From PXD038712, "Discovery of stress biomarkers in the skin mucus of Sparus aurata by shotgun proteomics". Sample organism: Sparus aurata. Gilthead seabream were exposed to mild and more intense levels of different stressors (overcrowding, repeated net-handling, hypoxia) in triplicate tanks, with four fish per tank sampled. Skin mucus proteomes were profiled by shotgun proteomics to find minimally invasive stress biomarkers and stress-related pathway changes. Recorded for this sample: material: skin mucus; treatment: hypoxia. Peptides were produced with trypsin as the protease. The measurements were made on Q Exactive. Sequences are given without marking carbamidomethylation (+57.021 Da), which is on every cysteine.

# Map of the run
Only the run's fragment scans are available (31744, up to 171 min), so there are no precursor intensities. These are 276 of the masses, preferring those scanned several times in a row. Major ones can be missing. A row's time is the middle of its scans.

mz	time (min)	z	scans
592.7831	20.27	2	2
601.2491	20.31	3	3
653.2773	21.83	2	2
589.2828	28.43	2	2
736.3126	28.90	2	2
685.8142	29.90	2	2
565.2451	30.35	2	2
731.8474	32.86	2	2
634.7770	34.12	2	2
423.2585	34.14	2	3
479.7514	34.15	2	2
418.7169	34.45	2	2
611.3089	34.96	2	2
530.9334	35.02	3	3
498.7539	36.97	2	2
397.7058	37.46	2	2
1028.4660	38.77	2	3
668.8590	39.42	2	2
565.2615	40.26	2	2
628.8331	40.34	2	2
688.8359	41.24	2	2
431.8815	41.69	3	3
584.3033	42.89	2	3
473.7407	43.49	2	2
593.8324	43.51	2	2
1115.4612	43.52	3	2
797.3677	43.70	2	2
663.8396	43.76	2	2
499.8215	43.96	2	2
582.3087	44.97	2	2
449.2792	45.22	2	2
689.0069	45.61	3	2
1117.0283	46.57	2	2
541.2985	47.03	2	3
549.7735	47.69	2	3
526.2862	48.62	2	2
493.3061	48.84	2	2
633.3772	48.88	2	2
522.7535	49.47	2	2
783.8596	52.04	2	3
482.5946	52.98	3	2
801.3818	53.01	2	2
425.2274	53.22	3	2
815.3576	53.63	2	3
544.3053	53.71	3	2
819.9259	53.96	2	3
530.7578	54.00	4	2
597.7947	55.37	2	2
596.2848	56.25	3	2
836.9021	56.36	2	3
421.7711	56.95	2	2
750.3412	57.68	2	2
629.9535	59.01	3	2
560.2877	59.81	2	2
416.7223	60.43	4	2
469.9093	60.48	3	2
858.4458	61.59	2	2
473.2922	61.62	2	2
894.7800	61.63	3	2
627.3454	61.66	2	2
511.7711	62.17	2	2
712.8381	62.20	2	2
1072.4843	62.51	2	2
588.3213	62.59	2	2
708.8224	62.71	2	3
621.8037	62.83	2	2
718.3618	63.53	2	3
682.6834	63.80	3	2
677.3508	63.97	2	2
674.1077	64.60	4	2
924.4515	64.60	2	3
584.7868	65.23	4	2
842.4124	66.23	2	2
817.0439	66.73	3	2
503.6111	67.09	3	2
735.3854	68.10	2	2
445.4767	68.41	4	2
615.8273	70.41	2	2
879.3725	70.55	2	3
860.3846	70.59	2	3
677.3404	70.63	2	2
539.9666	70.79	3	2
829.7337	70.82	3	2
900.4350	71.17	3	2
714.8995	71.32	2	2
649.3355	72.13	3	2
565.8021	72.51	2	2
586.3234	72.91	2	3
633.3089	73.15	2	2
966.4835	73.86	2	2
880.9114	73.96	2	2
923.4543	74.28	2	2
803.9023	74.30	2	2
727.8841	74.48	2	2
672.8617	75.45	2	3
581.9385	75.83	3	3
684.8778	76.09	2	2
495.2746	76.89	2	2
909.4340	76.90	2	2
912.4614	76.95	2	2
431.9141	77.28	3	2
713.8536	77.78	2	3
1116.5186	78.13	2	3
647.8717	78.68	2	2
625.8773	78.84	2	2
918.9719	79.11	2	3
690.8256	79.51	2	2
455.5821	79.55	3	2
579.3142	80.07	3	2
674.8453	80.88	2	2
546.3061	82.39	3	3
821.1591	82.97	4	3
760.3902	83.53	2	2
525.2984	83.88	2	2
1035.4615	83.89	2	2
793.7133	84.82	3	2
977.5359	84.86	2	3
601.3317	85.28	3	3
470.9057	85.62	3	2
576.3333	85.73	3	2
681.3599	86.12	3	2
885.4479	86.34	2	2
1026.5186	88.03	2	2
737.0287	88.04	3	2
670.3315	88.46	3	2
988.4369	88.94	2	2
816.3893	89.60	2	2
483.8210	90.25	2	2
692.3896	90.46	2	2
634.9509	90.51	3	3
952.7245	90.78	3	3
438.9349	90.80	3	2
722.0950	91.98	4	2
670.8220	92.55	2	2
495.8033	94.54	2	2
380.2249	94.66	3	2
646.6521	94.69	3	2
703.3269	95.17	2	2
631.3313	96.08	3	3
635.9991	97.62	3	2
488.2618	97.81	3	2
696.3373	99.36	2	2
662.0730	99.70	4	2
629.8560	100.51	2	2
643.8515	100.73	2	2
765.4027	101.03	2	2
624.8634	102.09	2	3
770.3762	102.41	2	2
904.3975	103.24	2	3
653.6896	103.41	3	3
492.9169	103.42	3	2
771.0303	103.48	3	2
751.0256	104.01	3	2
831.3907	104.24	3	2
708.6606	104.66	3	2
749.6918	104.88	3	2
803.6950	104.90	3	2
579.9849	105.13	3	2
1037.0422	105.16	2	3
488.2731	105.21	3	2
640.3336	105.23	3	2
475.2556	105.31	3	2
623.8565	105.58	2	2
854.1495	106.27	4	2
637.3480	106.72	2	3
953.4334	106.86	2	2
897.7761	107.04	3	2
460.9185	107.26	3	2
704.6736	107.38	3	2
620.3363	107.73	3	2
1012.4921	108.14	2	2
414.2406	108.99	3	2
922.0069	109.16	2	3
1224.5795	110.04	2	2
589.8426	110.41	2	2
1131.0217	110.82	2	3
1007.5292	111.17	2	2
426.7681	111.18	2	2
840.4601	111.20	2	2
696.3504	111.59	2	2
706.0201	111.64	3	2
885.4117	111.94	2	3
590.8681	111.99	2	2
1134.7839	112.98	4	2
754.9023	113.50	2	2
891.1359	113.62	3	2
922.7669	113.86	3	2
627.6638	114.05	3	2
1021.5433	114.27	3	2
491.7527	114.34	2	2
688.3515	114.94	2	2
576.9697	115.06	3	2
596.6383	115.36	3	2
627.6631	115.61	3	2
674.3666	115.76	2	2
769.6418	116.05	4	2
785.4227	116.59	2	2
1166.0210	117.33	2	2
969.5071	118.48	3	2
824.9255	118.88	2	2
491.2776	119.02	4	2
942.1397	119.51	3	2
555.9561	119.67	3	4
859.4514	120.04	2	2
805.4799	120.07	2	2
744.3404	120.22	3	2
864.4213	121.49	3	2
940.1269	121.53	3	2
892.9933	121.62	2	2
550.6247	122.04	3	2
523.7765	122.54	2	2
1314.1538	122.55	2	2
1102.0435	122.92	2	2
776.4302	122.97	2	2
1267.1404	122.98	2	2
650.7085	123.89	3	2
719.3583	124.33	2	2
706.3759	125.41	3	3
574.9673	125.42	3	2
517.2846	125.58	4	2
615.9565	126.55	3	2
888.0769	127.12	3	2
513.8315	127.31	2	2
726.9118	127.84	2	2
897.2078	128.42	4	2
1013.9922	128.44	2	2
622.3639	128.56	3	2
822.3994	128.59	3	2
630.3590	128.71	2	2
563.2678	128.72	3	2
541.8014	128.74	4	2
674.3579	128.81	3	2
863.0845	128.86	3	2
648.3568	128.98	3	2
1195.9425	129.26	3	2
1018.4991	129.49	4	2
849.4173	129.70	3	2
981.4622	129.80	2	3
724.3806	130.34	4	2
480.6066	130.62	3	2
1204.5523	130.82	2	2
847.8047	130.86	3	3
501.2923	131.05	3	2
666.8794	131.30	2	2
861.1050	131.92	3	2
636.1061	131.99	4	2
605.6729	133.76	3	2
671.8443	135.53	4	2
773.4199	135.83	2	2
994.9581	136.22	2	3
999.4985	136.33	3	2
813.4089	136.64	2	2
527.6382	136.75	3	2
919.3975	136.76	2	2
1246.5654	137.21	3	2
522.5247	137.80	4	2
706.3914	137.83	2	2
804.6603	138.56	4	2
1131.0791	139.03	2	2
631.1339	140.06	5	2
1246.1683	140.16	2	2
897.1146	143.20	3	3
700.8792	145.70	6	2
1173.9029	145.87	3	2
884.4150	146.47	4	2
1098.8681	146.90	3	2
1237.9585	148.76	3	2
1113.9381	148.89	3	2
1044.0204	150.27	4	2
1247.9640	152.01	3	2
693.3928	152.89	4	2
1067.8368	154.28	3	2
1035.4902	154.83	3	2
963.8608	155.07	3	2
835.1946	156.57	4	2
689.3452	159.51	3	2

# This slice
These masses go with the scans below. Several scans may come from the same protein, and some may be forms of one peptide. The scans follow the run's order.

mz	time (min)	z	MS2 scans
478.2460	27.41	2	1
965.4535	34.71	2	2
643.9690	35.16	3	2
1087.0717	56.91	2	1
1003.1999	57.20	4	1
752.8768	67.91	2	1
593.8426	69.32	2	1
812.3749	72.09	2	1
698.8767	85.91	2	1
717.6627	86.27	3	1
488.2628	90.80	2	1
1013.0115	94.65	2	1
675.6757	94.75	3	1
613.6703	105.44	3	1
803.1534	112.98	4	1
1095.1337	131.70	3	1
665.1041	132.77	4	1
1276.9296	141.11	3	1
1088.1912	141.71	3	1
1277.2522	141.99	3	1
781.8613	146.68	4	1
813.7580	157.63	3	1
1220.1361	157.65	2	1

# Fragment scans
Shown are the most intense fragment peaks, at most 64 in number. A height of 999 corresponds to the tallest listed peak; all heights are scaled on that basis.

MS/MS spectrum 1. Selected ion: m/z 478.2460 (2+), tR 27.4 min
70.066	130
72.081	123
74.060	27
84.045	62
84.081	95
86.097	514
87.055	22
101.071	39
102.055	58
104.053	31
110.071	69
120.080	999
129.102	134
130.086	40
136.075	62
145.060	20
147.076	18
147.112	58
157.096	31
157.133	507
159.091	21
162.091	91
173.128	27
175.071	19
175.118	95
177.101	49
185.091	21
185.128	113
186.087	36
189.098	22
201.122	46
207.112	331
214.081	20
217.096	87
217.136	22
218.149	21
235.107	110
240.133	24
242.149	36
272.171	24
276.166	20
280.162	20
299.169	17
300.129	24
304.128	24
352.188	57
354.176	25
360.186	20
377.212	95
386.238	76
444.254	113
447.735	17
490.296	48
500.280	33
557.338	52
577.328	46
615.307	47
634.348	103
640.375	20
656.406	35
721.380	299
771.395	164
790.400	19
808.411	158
Best match: FSSGSITTR
Chance of being right: 99%
Other possibilities: none close
From: Keratin 99 (LOC115581206, A0A671TU92) (or a close relative)
Ions assigned: 120.080 is imm(F), 86.097 is imm(L/I), 207.112 is a2, 721.380 is y7, 808.411 is y8, 235.107 is b2, 634.348 is y6, 175.118 is y1, 377.212 is y3, 217.096 is b2-18, 352.188 is y7-18^2, 490.296 is y4, 577.328 is y5, 201.122 is int(SI), 173.128 is int(SI-28), 74.060 is imm(T), 304.128 is b3-18, 360.186 is y3-17, 276.166 is y2, 280.162 is y5-18^2, 145.060 is int(SG), 175.071 is int(SS), 790.400 is y8-18, 147.076 is int(SS-28)
Likely also present: AIGVDNPAAK (2+, m/z 478.26): 147.112 is y1, 185.128 is b2, 218.149 is y2, 242.149 is b3, 386.238 is y4, 500.280 is y5, 615.307 is y6, 771.395 is y8

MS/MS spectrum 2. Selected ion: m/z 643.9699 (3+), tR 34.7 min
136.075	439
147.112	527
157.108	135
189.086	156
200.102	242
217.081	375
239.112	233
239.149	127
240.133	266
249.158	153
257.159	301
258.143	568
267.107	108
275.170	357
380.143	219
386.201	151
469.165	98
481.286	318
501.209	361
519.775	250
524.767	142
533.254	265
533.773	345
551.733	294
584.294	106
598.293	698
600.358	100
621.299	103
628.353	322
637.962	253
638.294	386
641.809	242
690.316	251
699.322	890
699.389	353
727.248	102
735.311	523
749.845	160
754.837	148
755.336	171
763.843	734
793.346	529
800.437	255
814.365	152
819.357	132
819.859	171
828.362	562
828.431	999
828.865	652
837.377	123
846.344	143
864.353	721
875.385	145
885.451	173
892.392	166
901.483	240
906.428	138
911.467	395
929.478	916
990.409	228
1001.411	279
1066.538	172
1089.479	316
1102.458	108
Best match: RPLNFAETHESDEEQK
Chance of being right: 99%
Other possibilities: none close
From: Calpain small subunit 1-like (LOC115569860, A0A671TVS1)
Ions assigned: 828.431 is b7, 929.478 is b8, 699.322 is b12^2, 763.843 is b13^2, 864.353 is y7, 598.293 is b10^2, 828.865 is b14^2 13C, 258.143 is y2-17, 828.362 is b14^2, 147.112 is y1, 735.311 is y6, 911.467 is b8-18, 638.294 is precursor-17^3, 217.081 is int(ES), 501.209 is y8^2, 275.170 is y2, 699.389 is b6, 533.773 is b9^2, 628.353 is b5, 481.286 is b4, 257.159 is y2-18, 551.733 is y9^2, 1001.411 is y8, 533.254 is y4, 800.437 is a7, 637.962 is precursor-18^3, 690.316 is b12-18^2, 641.809 is b11^2, 901.483 is a8, 239.112 is int(TH), 1066.538 is b9, 819.859 is b14-18^2 13C, 755.336 is b13-17^2, 892.392 is b15^2, 189.086 is int(ES-28), 386.201 is y3-18, 754.837 is b13-18^2, 846.344 is y7-18, 524.767 is b9-18^2, 819.357 is b14-18^2, 267.107 is int(HE), 1102.458 is y9, 600.358 is a5, 469.165 is int(HESD)

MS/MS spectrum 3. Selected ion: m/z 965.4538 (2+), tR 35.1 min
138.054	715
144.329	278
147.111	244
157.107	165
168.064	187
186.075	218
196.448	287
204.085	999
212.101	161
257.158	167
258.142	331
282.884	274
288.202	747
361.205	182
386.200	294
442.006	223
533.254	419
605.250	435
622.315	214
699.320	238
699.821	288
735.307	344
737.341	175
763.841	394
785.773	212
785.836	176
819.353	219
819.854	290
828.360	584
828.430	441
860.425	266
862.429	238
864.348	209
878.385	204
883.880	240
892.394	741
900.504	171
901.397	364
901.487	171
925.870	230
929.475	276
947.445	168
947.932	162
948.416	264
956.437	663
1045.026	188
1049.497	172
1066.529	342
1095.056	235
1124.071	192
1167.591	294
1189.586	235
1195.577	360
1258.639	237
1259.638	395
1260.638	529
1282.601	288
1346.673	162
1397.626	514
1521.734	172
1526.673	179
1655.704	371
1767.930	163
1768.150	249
The same neutral mass as scan 2, at another charge and at about the same time. Recurring here: that scan's b12^2, b13^2, b14^2, b15^2, y1, y4, y6 and y7.
Best match: RPLNFAETHESDEEQK
Chance of being right: 99%
Other possibilities: none close
From: Calpain small subunit 1-like (LOC115569860, A0A671TVS1)
Ions assigned: 892.394 is b15^2, 956.437 is precursor-18^2, 828.360 is b14^2, 1397.626 is b12, 828.430 is b7, 533.254 is y4, 763.841 is b13^2, 1655.704 is b14, 1195.577 is b10, 735.307 is y6, 1066.529 is b9, 258.142 is y2-17, 386.200 is y3-18, 819.854 is b14-17^2, 699.821 is b12^2 13C, 1282.601 is b11, 929.475 is b8, 147.111 is y1, 883.880 is b15-17^2, 699.320 is b12^2, 819.353 is b14-18^2, 864.348 is y7, 878.385 is y15-18^2, 1526.673 is b13, 1049.497 is b9-17, 257.158 is y2-18

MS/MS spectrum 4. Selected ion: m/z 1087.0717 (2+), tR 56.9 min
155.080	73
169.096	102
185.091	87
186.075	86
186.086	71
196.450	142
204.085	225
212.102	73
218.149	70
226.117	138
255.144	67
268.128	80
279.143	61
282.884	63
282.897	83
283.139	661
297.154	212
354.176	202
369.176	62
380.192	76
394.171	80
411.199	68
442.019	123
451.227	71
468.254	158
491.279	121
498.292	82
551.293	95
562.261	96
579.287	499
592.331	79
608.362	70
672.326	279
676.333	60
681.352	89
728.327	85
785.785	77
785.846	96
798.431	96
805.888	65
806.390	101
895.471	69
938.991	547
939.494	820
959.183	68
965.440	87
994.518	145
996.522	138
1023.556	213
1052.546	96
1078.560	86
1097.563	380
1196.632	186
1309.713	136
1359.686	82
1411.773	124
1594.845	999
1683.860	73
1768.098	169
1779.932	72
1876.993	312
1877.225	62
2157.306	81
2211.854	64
Best match: APQPGQPSTLVTTTTTTTTAAK
Chance of being right: 99%
Other possibilities: none close
From: a variant or close relative of CCR4-NOT transcription complex subunit 1 (CNOT1, A0A671VCP4)
Ions assigned: 1594.845 is y16, 939.494 is y19^2 13C, 283.139 is int(QPG), 938.991 is y19^2, 579.287 is b6, 1097.563 is y11, 1876.993 is y19, 297.154 is b3, 1196.632 is y12, 994.518 is y20-17^2, 226.117 is int(PQ), 996.522 is y10, 1309.713 is y13, 491.279 is y5, 169.096 is b2, 562.261 is b6-17, 551.293 is a6, 185.091 is int(PS), 1078.560 is precursor-17^2, 498.292 is int(PSTLV), 592.331 is y6, 380.192 is int(PQPG), 155.080 is int(PG), 1779.932 is y18, 186.086 is int(GQ), 451.227 is b5, 218.149 is y2, 895.471 is y9, 411.199 is int(QPGQ), 279.143 is b3-18, 676.333 is b7

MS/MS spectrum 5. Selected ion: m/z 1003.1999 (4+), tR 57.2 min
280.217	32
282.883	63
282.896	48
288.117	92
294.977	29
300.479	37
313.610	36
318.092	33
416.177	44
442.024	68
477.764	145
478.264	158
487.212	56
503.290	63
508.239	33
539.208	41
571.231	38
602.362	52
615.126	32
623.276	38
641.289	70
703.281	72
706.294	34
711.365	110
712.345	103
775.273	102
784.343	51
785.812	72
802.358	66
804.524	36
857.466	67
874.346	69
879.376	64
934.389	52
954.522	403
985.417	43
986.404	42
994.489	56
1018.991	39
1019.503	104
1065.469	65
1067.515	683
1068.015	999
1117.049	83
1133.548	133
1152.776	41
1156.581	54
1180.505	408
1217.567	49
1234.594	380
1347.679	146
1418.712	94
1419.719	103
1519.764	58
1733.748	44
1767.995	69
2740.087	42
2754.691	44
Best match: SEAASQEVSNPSDSADSDVPPSPEQENVSDPPSEATKPK
Chance of being right: 60%
Other possibilities: other (40%)
From: Bridging integrator 2b (bin2b, A0A671V3D0), if the peptide is right
Ions assigned: 1068.015 is y20^2 13C, 1067.515 is y20^2, 954.522 is y9, 478.264 is y9^2 13C, 477.764 is y9^2, 288.117 is b3, 1117.049 is y21^2, 703.281 is b7, 857.466 is y8, 802.358 is b8, 1156.581 is y11, 784.343 is b8-18, 416.177 is int(ASQE), 985.417 is b10-18, 986.404 is b10-17, 1018.991 is y19^2, 318.092 is int(DSD), 508.239 is int(PPSPE)
Likely also present: GSVNETAITNSNSEVSIQR (2+, m/z 1003.49): 487.212 is b5, 503.290 is y4, 602.362 is y5, 1019.503 is y9, 1133.548 is y10, 1234.594 is y11, 1347.679 is y12, 1418.712 is y13, 1519.764 is y14

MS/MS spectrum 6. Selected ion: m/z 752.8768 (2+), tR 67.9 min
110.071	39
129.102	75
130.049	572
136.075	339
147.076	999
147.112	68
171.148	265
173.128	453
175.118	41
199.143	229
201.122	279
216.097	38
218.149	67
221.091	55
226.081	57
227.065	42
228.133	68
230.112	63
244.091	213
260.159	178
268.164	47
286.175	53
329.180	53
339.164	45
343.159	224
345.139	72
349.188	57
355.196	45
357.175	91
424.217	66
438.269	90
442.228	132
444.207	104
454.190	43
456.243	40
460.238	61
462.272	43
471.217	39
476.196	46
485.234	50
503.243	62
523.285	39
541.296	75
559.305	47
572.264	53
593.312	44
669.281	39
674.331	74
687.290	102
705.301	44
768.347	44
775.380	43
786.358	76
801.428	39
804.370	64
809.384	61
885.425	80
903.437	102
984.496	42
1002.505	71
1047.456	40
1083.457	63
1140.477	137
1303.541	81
Best match: VVSSSVDTQVQDIQ
Chance of being right: 99%
Other possibilities: none close
From: Keratin 99 (LOC115581206, A0A671TU92) (or a close relative)
Ions assigned: 147.076 is y1, 130.049 is y1-17, 171.148 is a2, 199.143 is b2, 343.159 is int(VQD), 244.091 is int(QD), 260.159 is y2, 442.228 is b5-18, 444.207 is int(VDTQ), 903.437 is b9, 357.175 is y3-18, 885.425 is b9-18, 541.296 is b6-18, 674.331 is b7, 345.139 is int(DTQ), 1002.505 is b10, 228.133 is int(QV), 230.112 is int(TQ), 503.243 is y4, 460.238 is b5, 286.175 is b3, 329.180 is int(TQV), 485.234 is y4-18, 559.305 is b6, 268.164 is b3-18, 355.196 is b4-18, 775.380 is b8, 984.496 is b10-18, 456.243 is int(VQDI), 471.217 is int(QVQD), 216.097 is int(QD-28)

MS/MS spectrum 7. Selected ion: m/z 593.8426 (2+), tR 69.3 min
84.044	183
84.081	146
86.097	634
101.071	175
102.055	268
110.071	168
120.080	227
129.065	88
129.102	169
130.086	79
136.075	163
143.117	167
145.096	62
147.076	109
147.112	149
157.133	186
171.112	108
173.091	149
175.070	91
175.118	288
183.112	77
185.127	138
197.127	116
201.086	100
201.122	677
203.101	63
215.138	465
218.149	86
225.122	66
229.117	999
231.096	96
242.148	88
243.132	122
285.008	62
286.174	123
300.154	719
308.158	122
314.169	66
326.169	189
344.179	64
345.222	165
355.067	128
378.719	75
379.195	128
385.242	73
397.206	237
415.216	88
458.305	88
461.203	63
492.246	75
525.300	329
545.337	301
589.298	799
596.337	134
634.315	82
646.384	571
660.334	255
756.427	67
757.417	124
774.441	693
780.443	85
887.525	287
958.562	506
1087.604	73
Best match: VEALQTSIGIR
Chance of being right: 99%
Other possibilities: none close
From: Keratin 99 (LOC115581206, A0A671TU92) (or a close relative)
Ions assigned: 229.117 is b2, 300.154 is b3, 774.441 is y7, 201.122 is a2, 86.097 is imm(L/I), 646.384 is y6, 958.562 is y9, 545.337 is y5, 175.118 is y1, 887.525 is y8, 102.055 is imm(E), 157.133 is int(AL-28), 84.044 is imm(E-18), 101.071 is imm(Q), 143.117 is int(IG-28), 345.222 is y3, 173.091 is int(EA-28), 185.127 is int(AL), 757.417 is y7-17, 171.112 is int(IG), 201.086 is int(EA), 242.148 is int(LQ), 458.305 is y4, 378.719 is y7-18^2, 1087.604 is y10, 756.427 is y7-18, 314.169 is int(EAL)
Likely also present: EITALAPPTM[Oxidation]K (2+, m/z 594.32): 147.112 is y1, 243.132 is b2, 344.179 is b3, 415.216 is b4, 492.246 is y4, 589.298 is y5, 660.334 is y6

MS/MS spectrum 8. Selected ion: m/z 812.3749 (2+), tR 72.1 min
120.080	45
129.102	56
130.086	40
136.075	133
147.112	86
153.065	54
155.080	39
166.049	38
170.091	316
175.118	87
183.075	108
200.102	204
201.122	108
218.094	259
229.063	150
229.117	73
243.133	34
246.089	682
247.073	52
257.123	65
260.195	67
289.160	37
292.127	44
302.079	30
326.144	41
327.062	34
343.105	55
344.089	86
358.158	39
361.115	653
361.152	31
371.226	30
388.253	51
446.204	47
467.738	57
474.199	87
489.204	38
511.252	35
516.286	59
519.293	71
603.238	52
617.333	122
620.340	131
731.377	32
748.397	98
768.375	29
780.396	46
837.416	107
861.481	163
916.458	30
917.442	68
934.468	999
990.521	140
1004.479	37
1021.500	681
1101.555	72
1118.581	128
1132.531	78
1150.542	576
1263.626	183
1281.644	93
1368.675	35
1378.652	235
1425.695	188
Best match: MDNVSINM[Oxidation]DNDVLK
Chance of being right: 40%
Other possibilities: other (60%)
From: TNFAIP3-interacting protein 2 (tnip2, A0A671XEU3), if the peptide is right
Ions assigned: 361.115 is b3, 1263.626 is y11, 229.063 is b2-18, 344.089 is b3-17, 147.112 is y1, 260.195 is y2, 129.102 is y1-18, 343.105 is b3-18, 247.073 is b2, 130.086 is y1-17

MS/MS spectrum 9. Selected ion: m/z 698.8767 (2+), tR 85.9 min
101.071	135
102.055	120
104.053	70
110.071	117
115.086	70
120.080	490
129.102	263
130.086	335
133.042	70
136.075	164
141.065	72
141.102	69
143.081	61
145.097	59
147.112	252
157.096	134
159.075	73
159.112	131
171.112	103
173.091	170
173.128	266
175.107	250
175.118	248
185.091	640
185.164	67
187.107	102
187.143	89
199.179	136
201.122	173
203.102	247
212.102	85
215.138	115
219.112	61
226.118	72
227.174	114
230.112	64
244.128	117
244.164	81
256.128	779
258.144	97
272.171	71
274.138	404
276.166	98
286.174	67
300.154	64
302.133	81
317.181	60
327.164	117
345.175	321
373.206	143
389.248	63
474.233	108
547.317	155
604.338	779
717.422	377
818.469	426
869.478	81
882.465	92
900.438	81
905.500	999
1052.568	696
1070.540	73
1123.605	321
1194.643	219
Best match: TTAAFSTLGSAITR
Chance of being right: 99%
Other possibilities: none close
From: Tpd52 like 1 (TPD52L1, A0A671WYF9)
Ions assigned: 905.500 is y9, 604.338 is y6, 256.128 is b3-18, 1052.568 is y10, 185.091 is b2-18, 120.080 is imm(F), 818.469 is y8, 274.138 is b3, 717.422 is y7, 345.175 is b4, 1123.605 is y11, 175.107 is a2, 175.118 is y1, 203.102 is b2, 1194.643 is y12, 173.091 is int(TA), 547.317 is y5, 373.206 is int(SAIT), 327.164 is b4-18, 244.128 is int(TAA), 215.138 is int(TL), 474.233 is b5-18, 171.112 is int(LG), 276.166 is y2, 258.144 is int(LGS), 187.143 is int(TL-28), 159.075 is int(SA), 141.065 is int(SA-18), 226.118 is int(TAA-18), 115.086 is int(AA-28), 286.174 is int(AIT), 389.248 is y3, 143.081 is int(AA), 219.112 is int(AF), 317.181 is a4, 145.097 is int(TA-28)

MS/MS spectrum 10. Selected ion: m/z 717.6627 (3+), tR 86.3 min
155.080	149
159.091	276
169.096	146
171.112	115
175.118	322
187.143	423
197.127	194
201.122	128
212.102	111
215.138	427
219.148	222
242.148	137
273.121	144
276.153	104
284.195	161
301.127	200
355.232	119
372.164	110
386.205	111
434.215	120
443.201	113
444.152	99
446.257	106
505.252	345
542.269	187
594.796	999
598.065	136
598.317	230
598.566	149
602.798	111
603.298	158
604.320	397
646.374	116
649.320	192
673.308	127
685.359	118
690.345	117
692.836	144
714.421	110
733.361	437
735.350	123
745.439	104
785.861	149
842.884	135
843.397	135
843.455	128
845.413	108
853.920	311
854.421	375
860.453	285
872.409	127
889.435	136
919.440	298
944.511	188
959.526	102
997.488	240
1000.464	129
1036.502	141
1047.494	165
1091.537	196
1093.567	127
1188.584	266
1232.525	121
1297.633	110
Best match: YHAAVMTNSEQWEVACVR
Chance of being right: 99%
Other possibilities: none close
From: Aminopeptidase like 1 (NPEPL1, A0A671YI76)
Ions assigned: 733.361 is y6, 604.320 is y5, 505.252 is y4, 175.118 is y1, 919.440 is y7, 159.091 is imm(W), 301.127 is b2, 542.269 is b5, 1047.494 is y8, 242.148 is int(AAV), 673.308 is b6, 1232.525 is b11, 434.215 is y3, 443.201 is b4, 372.164 is b3

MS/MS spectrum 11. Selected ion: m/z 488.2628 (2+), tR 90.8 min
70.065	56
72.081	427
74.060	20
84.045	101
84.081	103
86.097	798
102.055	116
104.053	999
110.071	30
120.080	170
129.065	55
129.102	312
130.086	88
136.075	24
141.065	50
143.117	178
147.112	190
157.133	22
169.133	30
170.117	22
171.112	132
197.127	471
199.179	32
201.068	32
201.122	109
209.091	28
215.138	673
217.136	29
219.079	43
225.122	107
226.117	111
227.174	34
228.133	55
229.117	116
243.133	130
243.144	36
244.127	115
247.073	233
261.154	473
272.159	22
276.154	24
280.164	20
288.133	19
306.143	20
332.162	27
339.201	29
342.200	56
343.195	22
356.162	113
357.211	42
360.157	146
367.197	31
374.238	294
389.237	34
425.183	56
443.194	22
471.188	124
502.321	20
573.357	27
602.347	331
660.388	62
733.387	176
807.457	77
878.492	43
Best match: ELMDILNK
Chance of being right: 99%
Other possibilities: none close
From: Calpain small subunit 1-like (LOC115569860, A0A671TVS1)
Ions assigned: 104.053 is imm(M), 86.097 is imm(L/I), 215.138 is a2, 261.154 is y2, 602.347 is y5, 129.102 is y1-18, 374.238 is y3, 247.073 is int(MD), 147.112 is y1, 733.387 is y6, 360.157 is int(LMD), 243.133 is b2, 471.188 is b4-18, 102.055 is a1, 229.117 is int(DI), 244.127 is y2-17, 356.162 is b3-18, 201.122 is int(DI-28), 225.122 is b2-18, 84.081 is imm(K-17), 84.045 is imm(E-18), 130.086 is y1-17, 342.200 is int(DIL), 228.133 is int(LN), 219.079 is int(MD-28), 357.211 is y3-17, 243.144 is y2-18, 227.174 is int(IL), 199.179 is int(IL-28), 367.197 is y6^2

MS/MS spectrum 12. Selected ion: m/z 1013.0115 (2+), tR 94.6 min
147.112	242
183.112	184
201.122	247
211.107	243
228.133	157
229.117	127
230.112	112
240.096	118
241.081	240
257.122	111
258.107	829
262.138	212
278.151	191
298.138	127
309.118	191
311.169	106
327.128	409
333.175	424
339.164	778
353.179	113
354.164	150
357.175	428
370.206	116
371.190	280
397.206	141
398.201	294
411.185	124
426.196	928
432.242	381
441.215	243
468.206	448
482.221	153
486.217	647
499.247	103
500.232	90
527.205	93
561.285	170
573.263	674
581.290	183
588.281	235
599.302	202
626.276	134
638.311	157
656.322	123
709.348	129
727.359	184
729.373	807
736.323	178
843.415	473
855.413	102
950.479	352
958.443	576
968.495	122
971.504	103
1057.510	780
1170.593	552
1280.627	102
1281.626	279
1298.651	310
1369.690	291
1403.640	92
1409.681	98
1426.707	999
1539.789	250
Best match: EVQELGAQIVDNPAEVADK
Chance of being right: 99%
Other possibilities: none close
From: 3-hydroxyisobutyrate dehydrogenase (HIBADH, A0A671UV77)
Ions assigned: 1426.707 is y14, 426.196 is int(VDNP), 258.107 is int(QE), 729.373 is y7, 1057.510 is y10, 339.164 is b3-18, 486.217 is b4, 958.443 is y9, 1170.593 is y11, 843.415 is y8, 468.206 is b4-18, 357.175 is b3, 333.175 is y3, 327.128 is int(DNP), 432.242 is y4, 1298.651 is y12, 1369.690 is y13, 371.190 is int(QEL), 1281.626 is y12-17, 1539.789 is y15, 201.122 is a2, 211.107 is b2-18, 147.112 is y1, 262.138 is y2, 599.302 is b5, 727.359 is b7, 581.290 is b5-18, 561.285 is y5, 638.311 is b6-18, 228.133 is int(VQ), 397.206 is int(PAEV), 709.348 is b7-18, 229.117 is b2, 298.138 is int(PAE), 656.322 is b6, 968.495 is b9, 240.096 is int(QE-18), 370.206 is int(LGAQ), 353.179 is int(QEL-18), 230.112 is int(QE-28), 257.122 is int(GAQ), 855.413 is b8, 1409.681 is y14-17

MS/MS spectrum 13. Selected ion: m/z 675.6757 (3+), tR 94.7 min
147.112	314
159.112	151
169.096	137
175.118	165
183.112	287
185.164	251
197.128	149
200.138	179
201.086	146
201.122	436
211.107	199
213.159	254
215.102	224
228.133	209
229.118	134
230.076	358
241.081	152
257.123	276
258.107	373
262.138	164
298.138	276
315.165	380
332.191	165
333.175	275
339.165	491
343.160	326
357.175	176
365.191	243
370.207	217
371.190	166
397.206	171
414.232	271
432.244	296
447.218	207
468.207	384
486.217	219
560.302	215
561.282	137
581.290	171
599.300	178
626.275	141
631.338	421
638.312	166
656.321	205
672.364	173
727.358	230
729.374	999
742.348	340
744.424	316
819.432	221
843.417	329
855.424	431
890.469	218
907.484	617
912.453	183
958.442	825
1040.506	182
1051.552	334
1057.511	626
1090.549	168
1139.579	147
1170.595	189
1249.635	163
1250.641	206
Same neutral mass as scan 12, at another charge and at about the same time. Shared peaks include scan 12's y3, y4, y5, y7, y8, y9, y10 and y11.
Best match: EVQELGAQIVDNPAEVADK
Chance of being right: 99%
Other possibilities: none close
From: 3-hydroxyisobutyrate dehydrogenase (HIBADH, A0A671UV77)
Ions assigned: 729.374 is y7, 958.442 is y9, 1057.511 is y10, 339.165 is b3-18, 201.122 is a2, 855.424 is b8, 468.207 is b4-18, 315.165 is y3-18, 258.107 is int(QE), 230.076 is int(DN), 843.417 is y8, 147.112 is y1, 432.244 is y4, 298.138 is int(PAE), 257.123 is int(GAQ), 333.175 is y3, 414.232 is y4-18, 213.159 is int(IV), 185.164 is int(IV-28), 365.191 is y7^2, 727.358 is b7, 215.102 is int(VD), 486.217 is b4, 370.207 is int(LGAQ), 228.133 is int(VQ), 656.321 is b6, 211.107 is b2-18, 1170.595 is y11, 200.138 is int(VQ-28), 599.300 is b5, 357.175 is b3, 397.206 is int(PAEV), 581.290 is b5-18, 638.312 is b6-18, 371.190 is int(QEL), 262.138 is y2, 201.086 is int(AE), 561.282 is y5, 169.096 is int(PA), 229.118 is b2

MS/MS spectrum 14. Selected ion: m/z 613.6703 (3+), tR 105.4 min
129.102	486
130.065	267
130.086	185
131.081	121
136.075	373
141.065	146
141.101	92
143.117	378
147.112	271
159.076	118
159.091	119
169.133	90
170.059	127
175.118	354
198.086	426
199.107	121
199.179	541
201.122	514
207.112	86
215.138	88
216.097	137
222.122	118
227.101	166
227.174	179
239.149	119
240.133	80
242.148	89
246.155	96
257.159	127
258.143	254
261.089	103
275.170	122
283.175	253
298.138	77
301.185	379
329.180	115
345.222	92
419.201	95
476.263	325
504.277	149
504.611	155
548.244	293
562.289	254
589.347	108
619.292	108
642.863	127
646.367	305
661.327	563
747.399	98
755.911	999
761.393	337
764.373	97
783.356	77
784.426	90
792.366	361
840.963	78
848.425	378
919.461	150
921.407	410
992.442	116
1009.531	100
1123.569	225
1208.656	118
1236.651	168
Best match: GTGIPEAVDRDLLNIQK
Chance of being right: 90%
Other possibilities: none close
From: N-lysine methyltransferase SETD6 (SETD6, A0A671VJ88)
Ions assigned: 755.911 is y13^2, 129.102 is y1-18, 198.086 is b3-18, 301.185 is a4, 147.112 is y1, 258.143 is y2-17, 130.086 is y1-17, 141.065 is b2-18, 216.097 is b3, 257.159 is y2-18, 642.863 is y11^2, 275.170 is y2, 131.081 is a2, 159.076 is b2, 329.180 is b4, 747.399 is y13-17^2, 840.963 is y15^2, 298.138 is int(PEA)
Likely also present: RFDEIMEASDGIMVAR (3+, m/z 613.96): 175.118 is y1, 246.155 is y2, 345.222 is y3, 419.201 is b3, 476.263 is y4, 548.244 is b4, 589.347 is y5, 646.367 is y6, 661.327 is b5, 761.393 is y7, 792.366 is b6, 848.425 is y8, 919.461 is y9, 921.407 is b7, 992.442 is b8

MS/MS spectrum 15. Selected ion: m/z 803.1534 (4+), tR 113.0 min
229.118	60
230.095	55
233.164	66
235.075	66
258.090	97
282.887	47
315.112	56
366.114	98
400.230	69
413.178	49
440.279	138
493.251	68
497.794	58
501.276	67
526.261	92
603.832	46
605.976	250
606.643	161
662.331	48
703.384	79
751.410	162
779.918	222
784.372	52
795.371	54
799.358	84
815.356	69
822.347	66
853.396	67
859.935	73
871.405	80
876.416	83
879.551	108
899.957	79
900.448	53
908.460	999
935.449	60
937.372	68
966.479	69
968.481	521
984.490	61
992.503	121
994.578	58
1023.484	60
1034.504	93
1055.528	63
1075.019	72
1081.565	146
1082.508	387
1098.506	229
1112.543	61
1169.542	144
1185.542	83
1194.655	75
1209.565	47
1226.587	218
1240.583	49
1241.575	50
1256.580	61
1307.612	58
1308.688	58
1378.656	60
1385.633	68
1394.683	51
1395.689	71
Best match: NLHQSGFSLAGNPAPCGPPTPDDIPIRPAGR
Chance of being right: 99%
Other possibilities: none close
From: Dihydropyrimidinase like 3 (dpysl3, A0A671Y1D7)
Ions assigned: 908.460 is y17^2, 605.976 is y17^3, 779.918 is y15^2, 1226.587 is b12, 751.410 is y14^2, 440.279 is y8^2, 992.503 is y19^2, 879.551 is y8, 258.090 is int(PC), 871.405 is b8, 859.935 is y16^2, 1395.689 is b14 13C, 966.479 is b9-18, 400.230 is y4, 493.251 is b4, 501.276 is y14^3, 853.396 is b8-18, 1055.528 is b10, 984.490 is b9, 1112.543 is b11, 229.118 is int(DI), 497.794 is y9^2, 994.578 is y9, 315.112 is int(PCG), 230.095 is int(PC-28), 784.372 is b7, 1394.683 is b14, 662.331 is b13^2, 1209.565 is b12-17, 603.832 is y11^2

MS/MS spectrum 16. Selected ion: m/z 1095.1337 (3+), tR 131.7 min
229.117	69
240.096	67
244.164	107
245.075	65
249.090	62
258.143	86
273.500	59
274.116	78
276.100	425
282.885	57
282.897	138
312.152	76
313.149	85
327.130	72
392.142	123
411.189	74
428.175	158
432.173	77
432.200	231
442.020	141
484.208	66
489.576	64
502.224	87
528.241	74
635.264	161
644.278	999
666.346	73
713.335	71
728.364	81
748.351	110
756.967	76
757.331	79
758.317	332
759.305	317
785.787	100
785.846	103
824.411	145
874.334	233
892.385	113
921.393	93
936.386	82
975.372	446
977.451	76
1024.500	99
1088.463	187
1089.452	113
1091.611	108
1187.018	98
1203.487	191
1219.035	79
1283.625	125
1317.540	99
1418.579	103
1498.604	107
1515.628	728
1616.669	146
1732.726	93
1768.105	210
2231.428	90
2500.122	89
Best match: GSFEDVLSSAAN[Deamidated]ASSQDTPTNDLTDDPDRPC
Chance of being right: 55%
Other possibilities: GSFEDVLSSAANASSQDTPTNDLTDDPDRPC with an M+1 precursor (25%); GSFEDVLSSAANASSQ[Deamidated]DTPTNDLTDDPDRPC (10%)
Deamidation and a 13C precursor both add about 1 Da.
From: Tpd52 like 1 (TPD52L1, A0A671WYF9)
Ions assigned for the leading candidate: 644.278 is y5, 1515.628 is y13, 975.372 is y8, 276.100 is y2, 758.317 is y13^2, 759.305 is y6, 874.334 is y7, 432.200 is y3, 1203.487 is y10, 1088.463 is y9, 635.264 is b6, 428.175 is int(PTND), 1616.669 is y14, 392.142 is int(FED), 1089.452 is precursor-17^3, 748.351 is b7, 1498.604 is y13-17, 1418.579 is y12, 1317.540 is y11, 313.149 is int(PTN), 274.116 is y4^2, 432.173 is int(SQDT), 229.117 is int(DL), 245.075 is int(ED)

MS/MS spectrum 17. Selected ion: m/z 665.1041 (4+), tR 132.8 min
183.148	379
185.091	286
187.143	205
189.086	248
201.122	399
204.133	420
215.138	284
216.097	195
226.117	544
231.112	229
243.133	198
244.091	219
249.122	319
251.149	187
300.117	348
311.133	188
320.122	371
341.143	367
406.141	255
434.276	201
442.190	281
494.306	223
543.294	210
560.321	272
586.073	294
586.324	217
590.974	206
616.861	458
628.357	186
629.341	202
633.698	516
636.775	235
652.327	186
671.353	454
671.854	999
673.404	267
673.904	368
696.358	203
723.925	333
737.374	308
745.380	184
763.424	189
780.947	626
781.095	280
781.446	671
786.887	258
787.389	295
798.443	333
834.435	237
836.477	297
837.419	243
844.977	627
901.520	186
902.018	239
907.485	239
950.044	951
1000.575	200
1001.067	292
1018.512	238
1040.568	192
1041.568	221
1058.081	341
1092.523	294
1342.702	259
Best match: STEPQDTPIQNTLLHDIVNPLRR
Chance of being right: 99%
Other possibilities: none close
From: Ubiquitin carboxyl-terminal hydrolase CYLD (cyldl, A0A671XIW4)
Ions assigned: 950.044 is y16^2, 781.446 is y13^2 13C, 844.977 is y14^2, 780.947 is y13^2, 633.698 is y16^3, 616.861 is y10^2, 673.904 is y11^2 13C, 341.143 is int(PQD), 300.117 is b3-18, 1058.081 is y18^2, 723.925 is y12^2, 442.190 is int(PQDT), 560.321 is y9^2, 673.404 is y11^2, 189.086 is b2, 902.018 is y15^2 13C, 434.276 is y7^2, 1000.575 is y17^2, 901.520 is y15^2, 652.327 is int(PQDTPI)

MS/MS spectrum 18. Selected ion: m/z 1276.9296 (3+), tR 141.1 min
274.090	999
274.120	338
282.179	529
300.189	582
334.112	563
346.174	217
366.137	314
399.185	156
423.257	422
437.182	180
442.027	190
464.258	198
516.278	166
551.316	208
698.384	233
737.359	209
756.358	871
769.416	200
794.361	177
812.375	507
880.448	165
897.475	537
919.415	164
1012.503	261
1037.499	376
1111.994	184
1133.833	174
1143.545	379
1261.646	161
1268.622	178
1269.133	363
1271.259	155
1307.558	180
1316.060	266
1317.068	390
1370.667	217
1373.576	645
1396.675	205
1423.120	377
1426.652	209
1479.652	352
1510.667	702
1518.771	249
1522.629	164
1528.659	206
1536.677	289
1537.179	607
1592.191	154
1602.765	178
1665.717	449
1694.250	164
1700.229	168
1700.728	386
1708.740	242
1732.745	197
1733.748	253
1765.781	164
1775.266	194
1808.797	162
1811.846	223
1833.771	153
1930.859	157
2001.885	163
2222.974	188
Best match: LVSLSEQNLVDCSRPEGNEGCNGGLMDQAFQYIK
Chance of being right: 99%
Other possibilities: none close
From: Cathepsin L (CTSL, A0A2R2YUM7)
Ions assigned: 1373.576 is y24^2, 1537.179 is y27^2 13C, 300.189 is b3, 897.475 is y7, 282.179 is b3-18, 423.257 is y3, 1700.728 is y30-17^2 13C, 1143.545 is y9, 1423.120 is y25^2, 1479.652 is y26^2, 1536.677 is y27^2, 1316.060 is y23^2, 1012.503 is y8, 1708.740 is y30^2, 698.384 is y5, 1370.667 is y12, 551.316 is y4, 769.416 is y6, 1307.558 is y23-17^2, 1700.229 is y30-17^2, 880.448 is y7-17, 2001.885 is y18, 1808.797 is y32^2, 1592.191 is y28-17^2

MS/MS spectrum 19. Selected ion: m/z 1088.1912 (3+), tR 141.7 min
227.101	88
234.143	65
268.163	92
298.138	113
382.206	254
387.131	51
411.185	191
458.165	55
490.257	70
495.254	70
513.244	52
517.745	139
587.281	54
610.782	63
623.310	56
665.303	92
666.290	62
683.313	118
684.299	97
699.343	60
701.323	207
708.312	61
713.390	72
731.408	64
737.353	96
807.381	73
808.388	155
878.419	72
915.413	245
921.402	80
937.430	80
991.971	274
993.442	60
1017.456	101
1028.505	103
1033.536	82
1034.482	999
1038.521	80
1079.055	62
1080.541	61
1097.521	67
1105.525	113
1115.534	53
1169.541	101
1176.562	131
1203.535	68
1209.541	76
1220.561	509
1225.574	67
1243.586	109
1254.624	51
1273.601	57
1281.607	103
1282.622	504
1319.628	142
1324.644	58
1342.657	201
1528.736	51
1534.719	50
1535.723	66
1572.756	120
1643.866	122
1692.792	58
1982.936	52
Best match: MSTPGLNPPTFQQTDLSQVWPEANQNFSK
Chance of being right: 90%
Other possibilities: none close
From: CCR4-NOT transcription complex subunit 1 (CNOT1, A0A671VCP4)
Ions assigned: 1034.482 is y9, 1220.561 is y10, 382.206 is int(PGLN), 701.323 is b7, 808.388 is y7, 1319.628 is y11, 517.745 is y9^2, 683.313 is b7-18, 298.138 is int(PEA), 1281.607 is y22^2, 1017.456 is y9-17, 684.299 is b7-17, 737.353 is y6, 268.163 is int(PGL), 227.101 is int(PE), 937.430 is y8, 495.254 is y4, 1203.535 is y10-17, 1535.723 is y13 13C, 234.143 is y2, 610.782 is y10^2, 699.343 is int(PPTFQQ), 623.310 is y5, 587.281 is b6, 1534.719 is y13
Likely also present: KYTAPAVCFMIPPTDPEAVAIADNMASQQK (3+, m/z 1088.86): 490.257 is y4, 731.408 is b7, 921.402 is y8, 1105.525 is y10, 1169.541 is b10, 1176.562 is y11, 1282.622 is b11, 1572.756 is y15, 1692.792 is b15, 1982.936 is y19

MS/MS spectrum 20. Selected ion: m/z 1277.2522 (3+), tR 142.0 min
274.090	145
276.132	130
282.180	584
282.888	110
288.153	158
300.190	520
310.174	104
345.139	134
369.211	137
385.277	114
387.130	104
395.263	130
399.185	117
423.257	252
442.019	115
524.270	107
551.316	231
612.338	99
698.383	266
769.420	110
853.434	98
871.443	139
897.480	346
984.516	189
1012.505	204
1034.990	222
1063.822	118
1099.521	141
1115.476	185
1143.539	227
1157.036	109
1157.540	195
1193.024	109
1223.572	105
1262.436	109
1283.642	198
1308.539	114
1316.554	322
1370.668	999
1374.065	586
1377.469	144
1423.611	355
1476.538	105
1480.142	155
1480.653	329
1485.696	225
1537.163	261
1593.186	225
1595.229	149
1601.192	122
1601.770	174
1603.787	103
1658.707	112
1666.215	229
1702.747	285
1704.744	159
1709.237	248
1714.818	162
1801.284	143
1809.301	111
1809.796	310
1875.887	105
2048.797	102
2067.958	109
Relative to scan 18, the neutral mass is about 0.97 Da heavier. The peaks in common include scan 18's y3, y4, y5, y6, y7, y8, y9 and y12. Shifted by that mass, divided by the ion's charge: that scan's y23^2 to 1316.554, y24^2 to 1374.065, y25^2 to 1423.611, y26^2 to 1480.142, y27^2 to 1537.163.
Best match: LVSLSEQNLVDCSRPEGNEGCN[Deamidated]GGLMDQAFQYIK
Chance of being right: 98%
Other possibilities: none close
From: Cathepsin L (CTSL, A0A2R2YUM7)
Ions assigned: 1370.668 is y12, 1374.065 is y24^2, 282.180 is b3-18, 300.190 is b3, 1423.611 is y25^2, 897.480 is y7, 1480.653 is y26^2 13C, 1316.554 is y23^2, 1809.796 is y32^2 13C, 1702.747 is y15, 698.383 is y5, 1537.163 is y27^2, 423.257 is y3, 1709.237 is y30^2, 551.316 is y4, 1143.539 is y9, 1485.696 is y13, 1012.505 is y8, 1601.770 is b14, 288.153 is int(SLS), 1480.142 is y26^2, 871.443 is b8, 345.139 is int(SEQ), 276.132 is int(FQ), 395.263 is b4-18, 1601.192 is y28^2, 1809.301 is y32^2, 769.420 is y6, 1193.024 is y21^2, 853.434 is b8-18

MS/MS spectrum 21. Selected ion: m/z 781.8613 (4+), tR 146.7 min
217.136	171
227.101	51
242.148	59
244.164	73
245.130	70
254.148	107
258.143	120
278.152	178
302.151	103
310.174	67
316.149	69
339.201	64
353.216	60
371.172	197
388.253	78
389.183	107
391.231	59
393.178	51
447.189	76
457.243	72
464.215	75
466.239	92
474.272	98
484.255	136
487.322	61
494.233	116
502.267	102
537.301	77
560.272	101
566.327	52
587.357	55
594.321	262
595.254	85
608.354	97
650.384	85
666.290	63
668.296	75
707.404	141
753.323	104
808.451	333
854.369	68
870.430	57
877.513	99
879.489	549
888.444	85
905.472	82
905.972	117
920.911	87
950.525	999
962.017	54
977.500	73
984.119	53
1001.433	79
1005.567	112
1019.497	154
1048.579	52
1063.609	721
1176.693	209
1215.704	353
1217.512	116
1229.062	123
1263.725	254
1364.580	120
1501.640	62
Best match: SSGDLAHPLVFCPELHFSEFTSAMADMK
Chance of being right: 99%
Other possibilities: none close
From: Aminopeptidase like 1 (NPEPL1, A0A671YI76)
Ions assigned: 278.152 is y2, 1229.062 is y21^2, 1364.580 is y12, 1217.512 is y11, 753.323 is y7, 920.911 is y16^2, 595.254 is y5, 1001.433 is y9, 447.189 is y4-17, 464.215 is y4, 668.296 is b7, 977.500 is b10, 854.369 is y8, 666.290 is y6, 1501.640 is y13, 984.119 is y26^3, 393.178 is y3

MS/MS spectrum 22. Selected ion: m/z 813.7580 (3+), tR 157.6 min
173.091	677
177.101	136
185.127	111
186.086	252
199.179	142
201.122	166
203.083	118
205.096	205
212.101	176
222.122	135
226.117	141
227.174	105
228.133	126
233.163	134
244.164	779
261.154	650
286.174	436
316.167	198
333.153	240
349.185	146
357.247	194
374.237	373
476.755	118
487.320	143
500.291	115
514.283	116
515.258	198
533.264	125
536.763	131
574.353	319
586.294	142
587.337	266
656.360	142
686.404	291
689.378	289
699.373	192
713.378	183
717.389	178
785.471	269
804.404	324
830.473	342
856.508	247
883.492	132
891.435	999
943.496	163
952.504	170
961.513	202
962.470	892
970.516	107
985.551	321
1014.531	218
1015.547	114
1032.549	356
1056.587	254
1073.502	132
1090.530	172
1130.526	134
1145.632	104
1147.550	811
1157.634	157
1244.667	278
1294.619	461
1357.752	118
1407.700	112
Best match: ATGFGVALLMALFGQASDDSLLNK
Chance of being right: 99%
Other possibilities: none close
From: Aminopeptidase like 1 (NPEPL1, A0A671YI76)
Ions assigned: 891.435 is y8, 962.470 is y9, 1147.550 is y11, 244.164 is y4^2, 173.091 is b2, 261.154 is y2, 1294.619 is y12, 374.237 is y3, 1032.549 is b11, 830.473 is b9, 804.404 is y7, 574.353 is y5, 689.378 is y6, 186.086 is int(GQ), 333.153 is int(FGQ), 1014.531 is b11-18, 205.096 is int(GF), 961.513 is b10, 316.167 is int(LMA), 515.258 is b6-18, 699.373 is b8-18, 717.389 is b8, 212.101 is b3-18, 1090.530 is y10, 201.122 is int(SL), 943.496 is b10-18, 487.320 is y4, 586.294 is b7-18, 199.179 is int(LL-28), 177.101 is int(GF-28), 1130.526 is y11-17, 1073.502 is y10-17, 536.763 is y10-18^2, 228.133 is int(LN), 533.264 is b6, 203.083 is int(MA), 1407.700 is y13, 185.127 is int(AL), 227.174 is int(LL), 1145.632 is b12
Likely also present: TALLDAAGVASLLSTAEAVVTEIPK (3+, m/z 814.12): 286.174 is b3, 357.247 is y3, 514.283 is b5, 587.337 is y5, 656.360 is b7, 686.404 is y6, 713.378 is b8, 785.471 is y7, 856.508 is y8, 970.516 is b11, 985.551 is y9, 1056.587 is y10, 1157.634 is y11, 1244.667 is y12, 1357.752 is y13

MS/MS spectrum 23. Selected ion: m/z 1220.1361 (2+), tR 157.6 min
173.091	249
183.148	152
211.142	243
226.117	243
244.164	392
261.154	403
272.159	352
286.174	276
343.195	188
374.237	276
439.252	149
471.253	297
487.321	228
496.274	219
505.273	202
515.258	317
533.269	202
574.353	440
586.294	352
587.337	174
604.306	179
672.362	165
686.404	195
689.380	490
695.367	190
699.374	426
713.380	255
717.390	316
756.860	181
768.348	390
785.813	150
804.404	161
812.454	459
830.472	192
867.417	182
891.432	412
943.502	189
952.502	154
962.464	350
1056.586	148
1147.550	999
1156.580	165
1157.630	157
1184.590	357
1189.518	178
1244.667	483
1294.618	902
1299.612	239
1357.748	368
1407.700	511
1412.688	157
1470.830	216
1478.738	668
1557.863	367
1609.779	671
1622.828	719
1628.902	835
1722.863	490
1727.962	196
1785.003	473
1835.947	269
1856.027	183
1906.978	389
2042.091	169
The same neutral mass as scan 22, at another charge and at about the same time. Recurring here: scan 22's y5, y6, y7, y8, y9, y11, y12 and y13.
Best match: ATGFGVALLMALFGQASDDSLLNK
Chance of being right: 99%
Other possibilities: none close
From: Aminopeptidase like 1 (NPEPL1, A0A671YI76)
Ions assigned: 1147.550 is y11, 1294.618 is y12, 1609.779 is y15, 1478.738 is y14, 1407.700 is y13, 689.380 is y6, 1722.863 is y16, 812.454 is b9-18, 574.353 is y5, 699.374 is b8-18, 891.432 is y8, 261.154 is y2, 1906.978 is y18, 586.294 is b7-18, 962.464 is y9, 515.258 is b6-18, 717.390 is b8, 374.237 is y3, 1835.947 is y17, 173.091 is b2, 487.321 is y4, 505.273 is a6, 533.269 is b6, 830.472 is b9, 943.502 is b10-18, 604.306 is b7, 804.404 is y7
Likely also present: TALLDAAGVASLLSTAEAVVTEIPK (2+, m/z 1220.69): 244.164 is y2, 286.174 is b3, 587.337 is y5, 686.404 is y6, 713.380 is b8, 1056.586 is y10, 1157.630 is y11, 1244.667 is y12, 1357.748 is y13, 1470.830 is y14, 1557.863 is y15, 1628.902 is y16, 1727.962 is y17, 1856.027 is y19, 2042.091 is y21

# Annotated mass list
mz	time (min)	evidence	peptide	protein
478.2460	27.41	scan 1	FSSGSITTR	Keratin 99 (A0A671TU92) (or a close relative)
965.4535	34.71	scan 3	RPLNFAETHESDEEQK	Calpain small subunit 1-like (A0A671TVS1)
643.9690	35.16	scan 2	RPLNFAETHESDEEQK	Calpain small subunit 1-like (A0A671TVS1)
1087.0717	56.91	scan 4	APQPGQPSTLVTTTTTTTTAAK	a variant or close relative of CNOT1
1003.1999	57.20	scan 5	SEAASQEVSNPSDSADSDVPPSPEQENVSDPPSEATKPK (uncertain)	bin2b, if the peptide is right
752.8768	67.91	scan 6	VVSSSVDTQVQDIQ	Keratin 99 (A0A671TU92) (or a close relative)
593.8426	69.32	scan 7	VEALQTSIGIR	Keratin 99 (A0A671TU92) (or a close relative)
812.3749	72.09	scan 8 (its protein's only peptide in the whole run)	MDNVSINM[Oxidation]DNDVLK (only a guess)	tnip2, if the peptide is right (rests on one peptide)
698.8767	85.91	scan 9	TTAAFSTLGSAITR	TPD52L1
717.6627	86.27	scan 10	YHAAVMTNSEQWEVACVR	NPEPL1
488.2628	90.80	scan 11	ELMDILNK	Calpain small subunit 1-like (A0A671TVS1)
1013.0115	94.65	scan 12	EVQELGAQIVDNPAEVADK	HIBADH
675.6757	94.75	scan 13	EVQELGAQIVDNPAEVADK	HIBADH
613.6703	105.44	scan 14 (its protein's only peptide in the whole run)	GTGIPEAVDRDLLNIQK	SETD6 (rests on one peptide)
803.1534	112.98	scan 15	NLHQSGFSLAGNPAPCGPPTPDDIPIRPAGR	dpysl3
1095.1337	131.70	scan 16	GSFEDVLSSAAN[Deamidated]ASSQDTPTNDLTDDPDRPC (uncertain)	TPD52L1
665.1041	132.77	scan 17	STEPQDTPIQNTLLHDIVNPLRR	cyldl
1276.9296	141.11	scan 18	LVSLSEQNLVDCSRPEGNEGCNGGLMDQAFQYIK	CTSL
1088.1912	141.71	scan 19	MSTPGLNPPTFQQTDLSQVWPEANQNFSK	CNOT1
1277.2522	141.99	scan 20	LVSLSEQNLVDCSRPEGNEGCN[Deamidated]GGLMDQAFQYIK	CTSL
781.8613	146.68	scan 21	SSGDLAHPLVFCPELHFSEFTSAMADMK	NPEPL1
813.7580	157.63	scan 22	ATGFGVALLMALFGQASDDSLLNK	NPEPL1
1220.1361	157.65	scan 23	ATGFGVALLMALFGQASDDSLLNK	NPEPL1

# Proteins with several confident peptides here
- Scans 1, 6 and 7: 3 peptides of Keratin 99 (LOC115581206, A0A671TU92). These scans cover residues 120-128, 362-372 and 511-524 of its 524 residues.
- Scans 2, 3 and 11: 2 peptides of Calpain small subunit 1-like (LOC115569860, A0A671TVS1). These scans cover residues 237-252 and 271-278 of its 420 residues.
- Scans 4 and 19: 2 peptides of CCR4-NOT transcription complex subunit 1 (CNOT1, A0A671VCP4) or of its close relatives.
- Scans 9 and 16: 2 peptides of Tpd52 like 1 (TPD52L1, A0A671WYF9). These scans cover residues 222-235 and 289-319 of its 319 residues.
- Scans 10, 21, 22 and 23: 3 peptides of Aminopeptidase like 1 (NPEPL1, A0A671YI76). These scans cover residues 382-399, 403-430 and 475-498 of its 523 residues.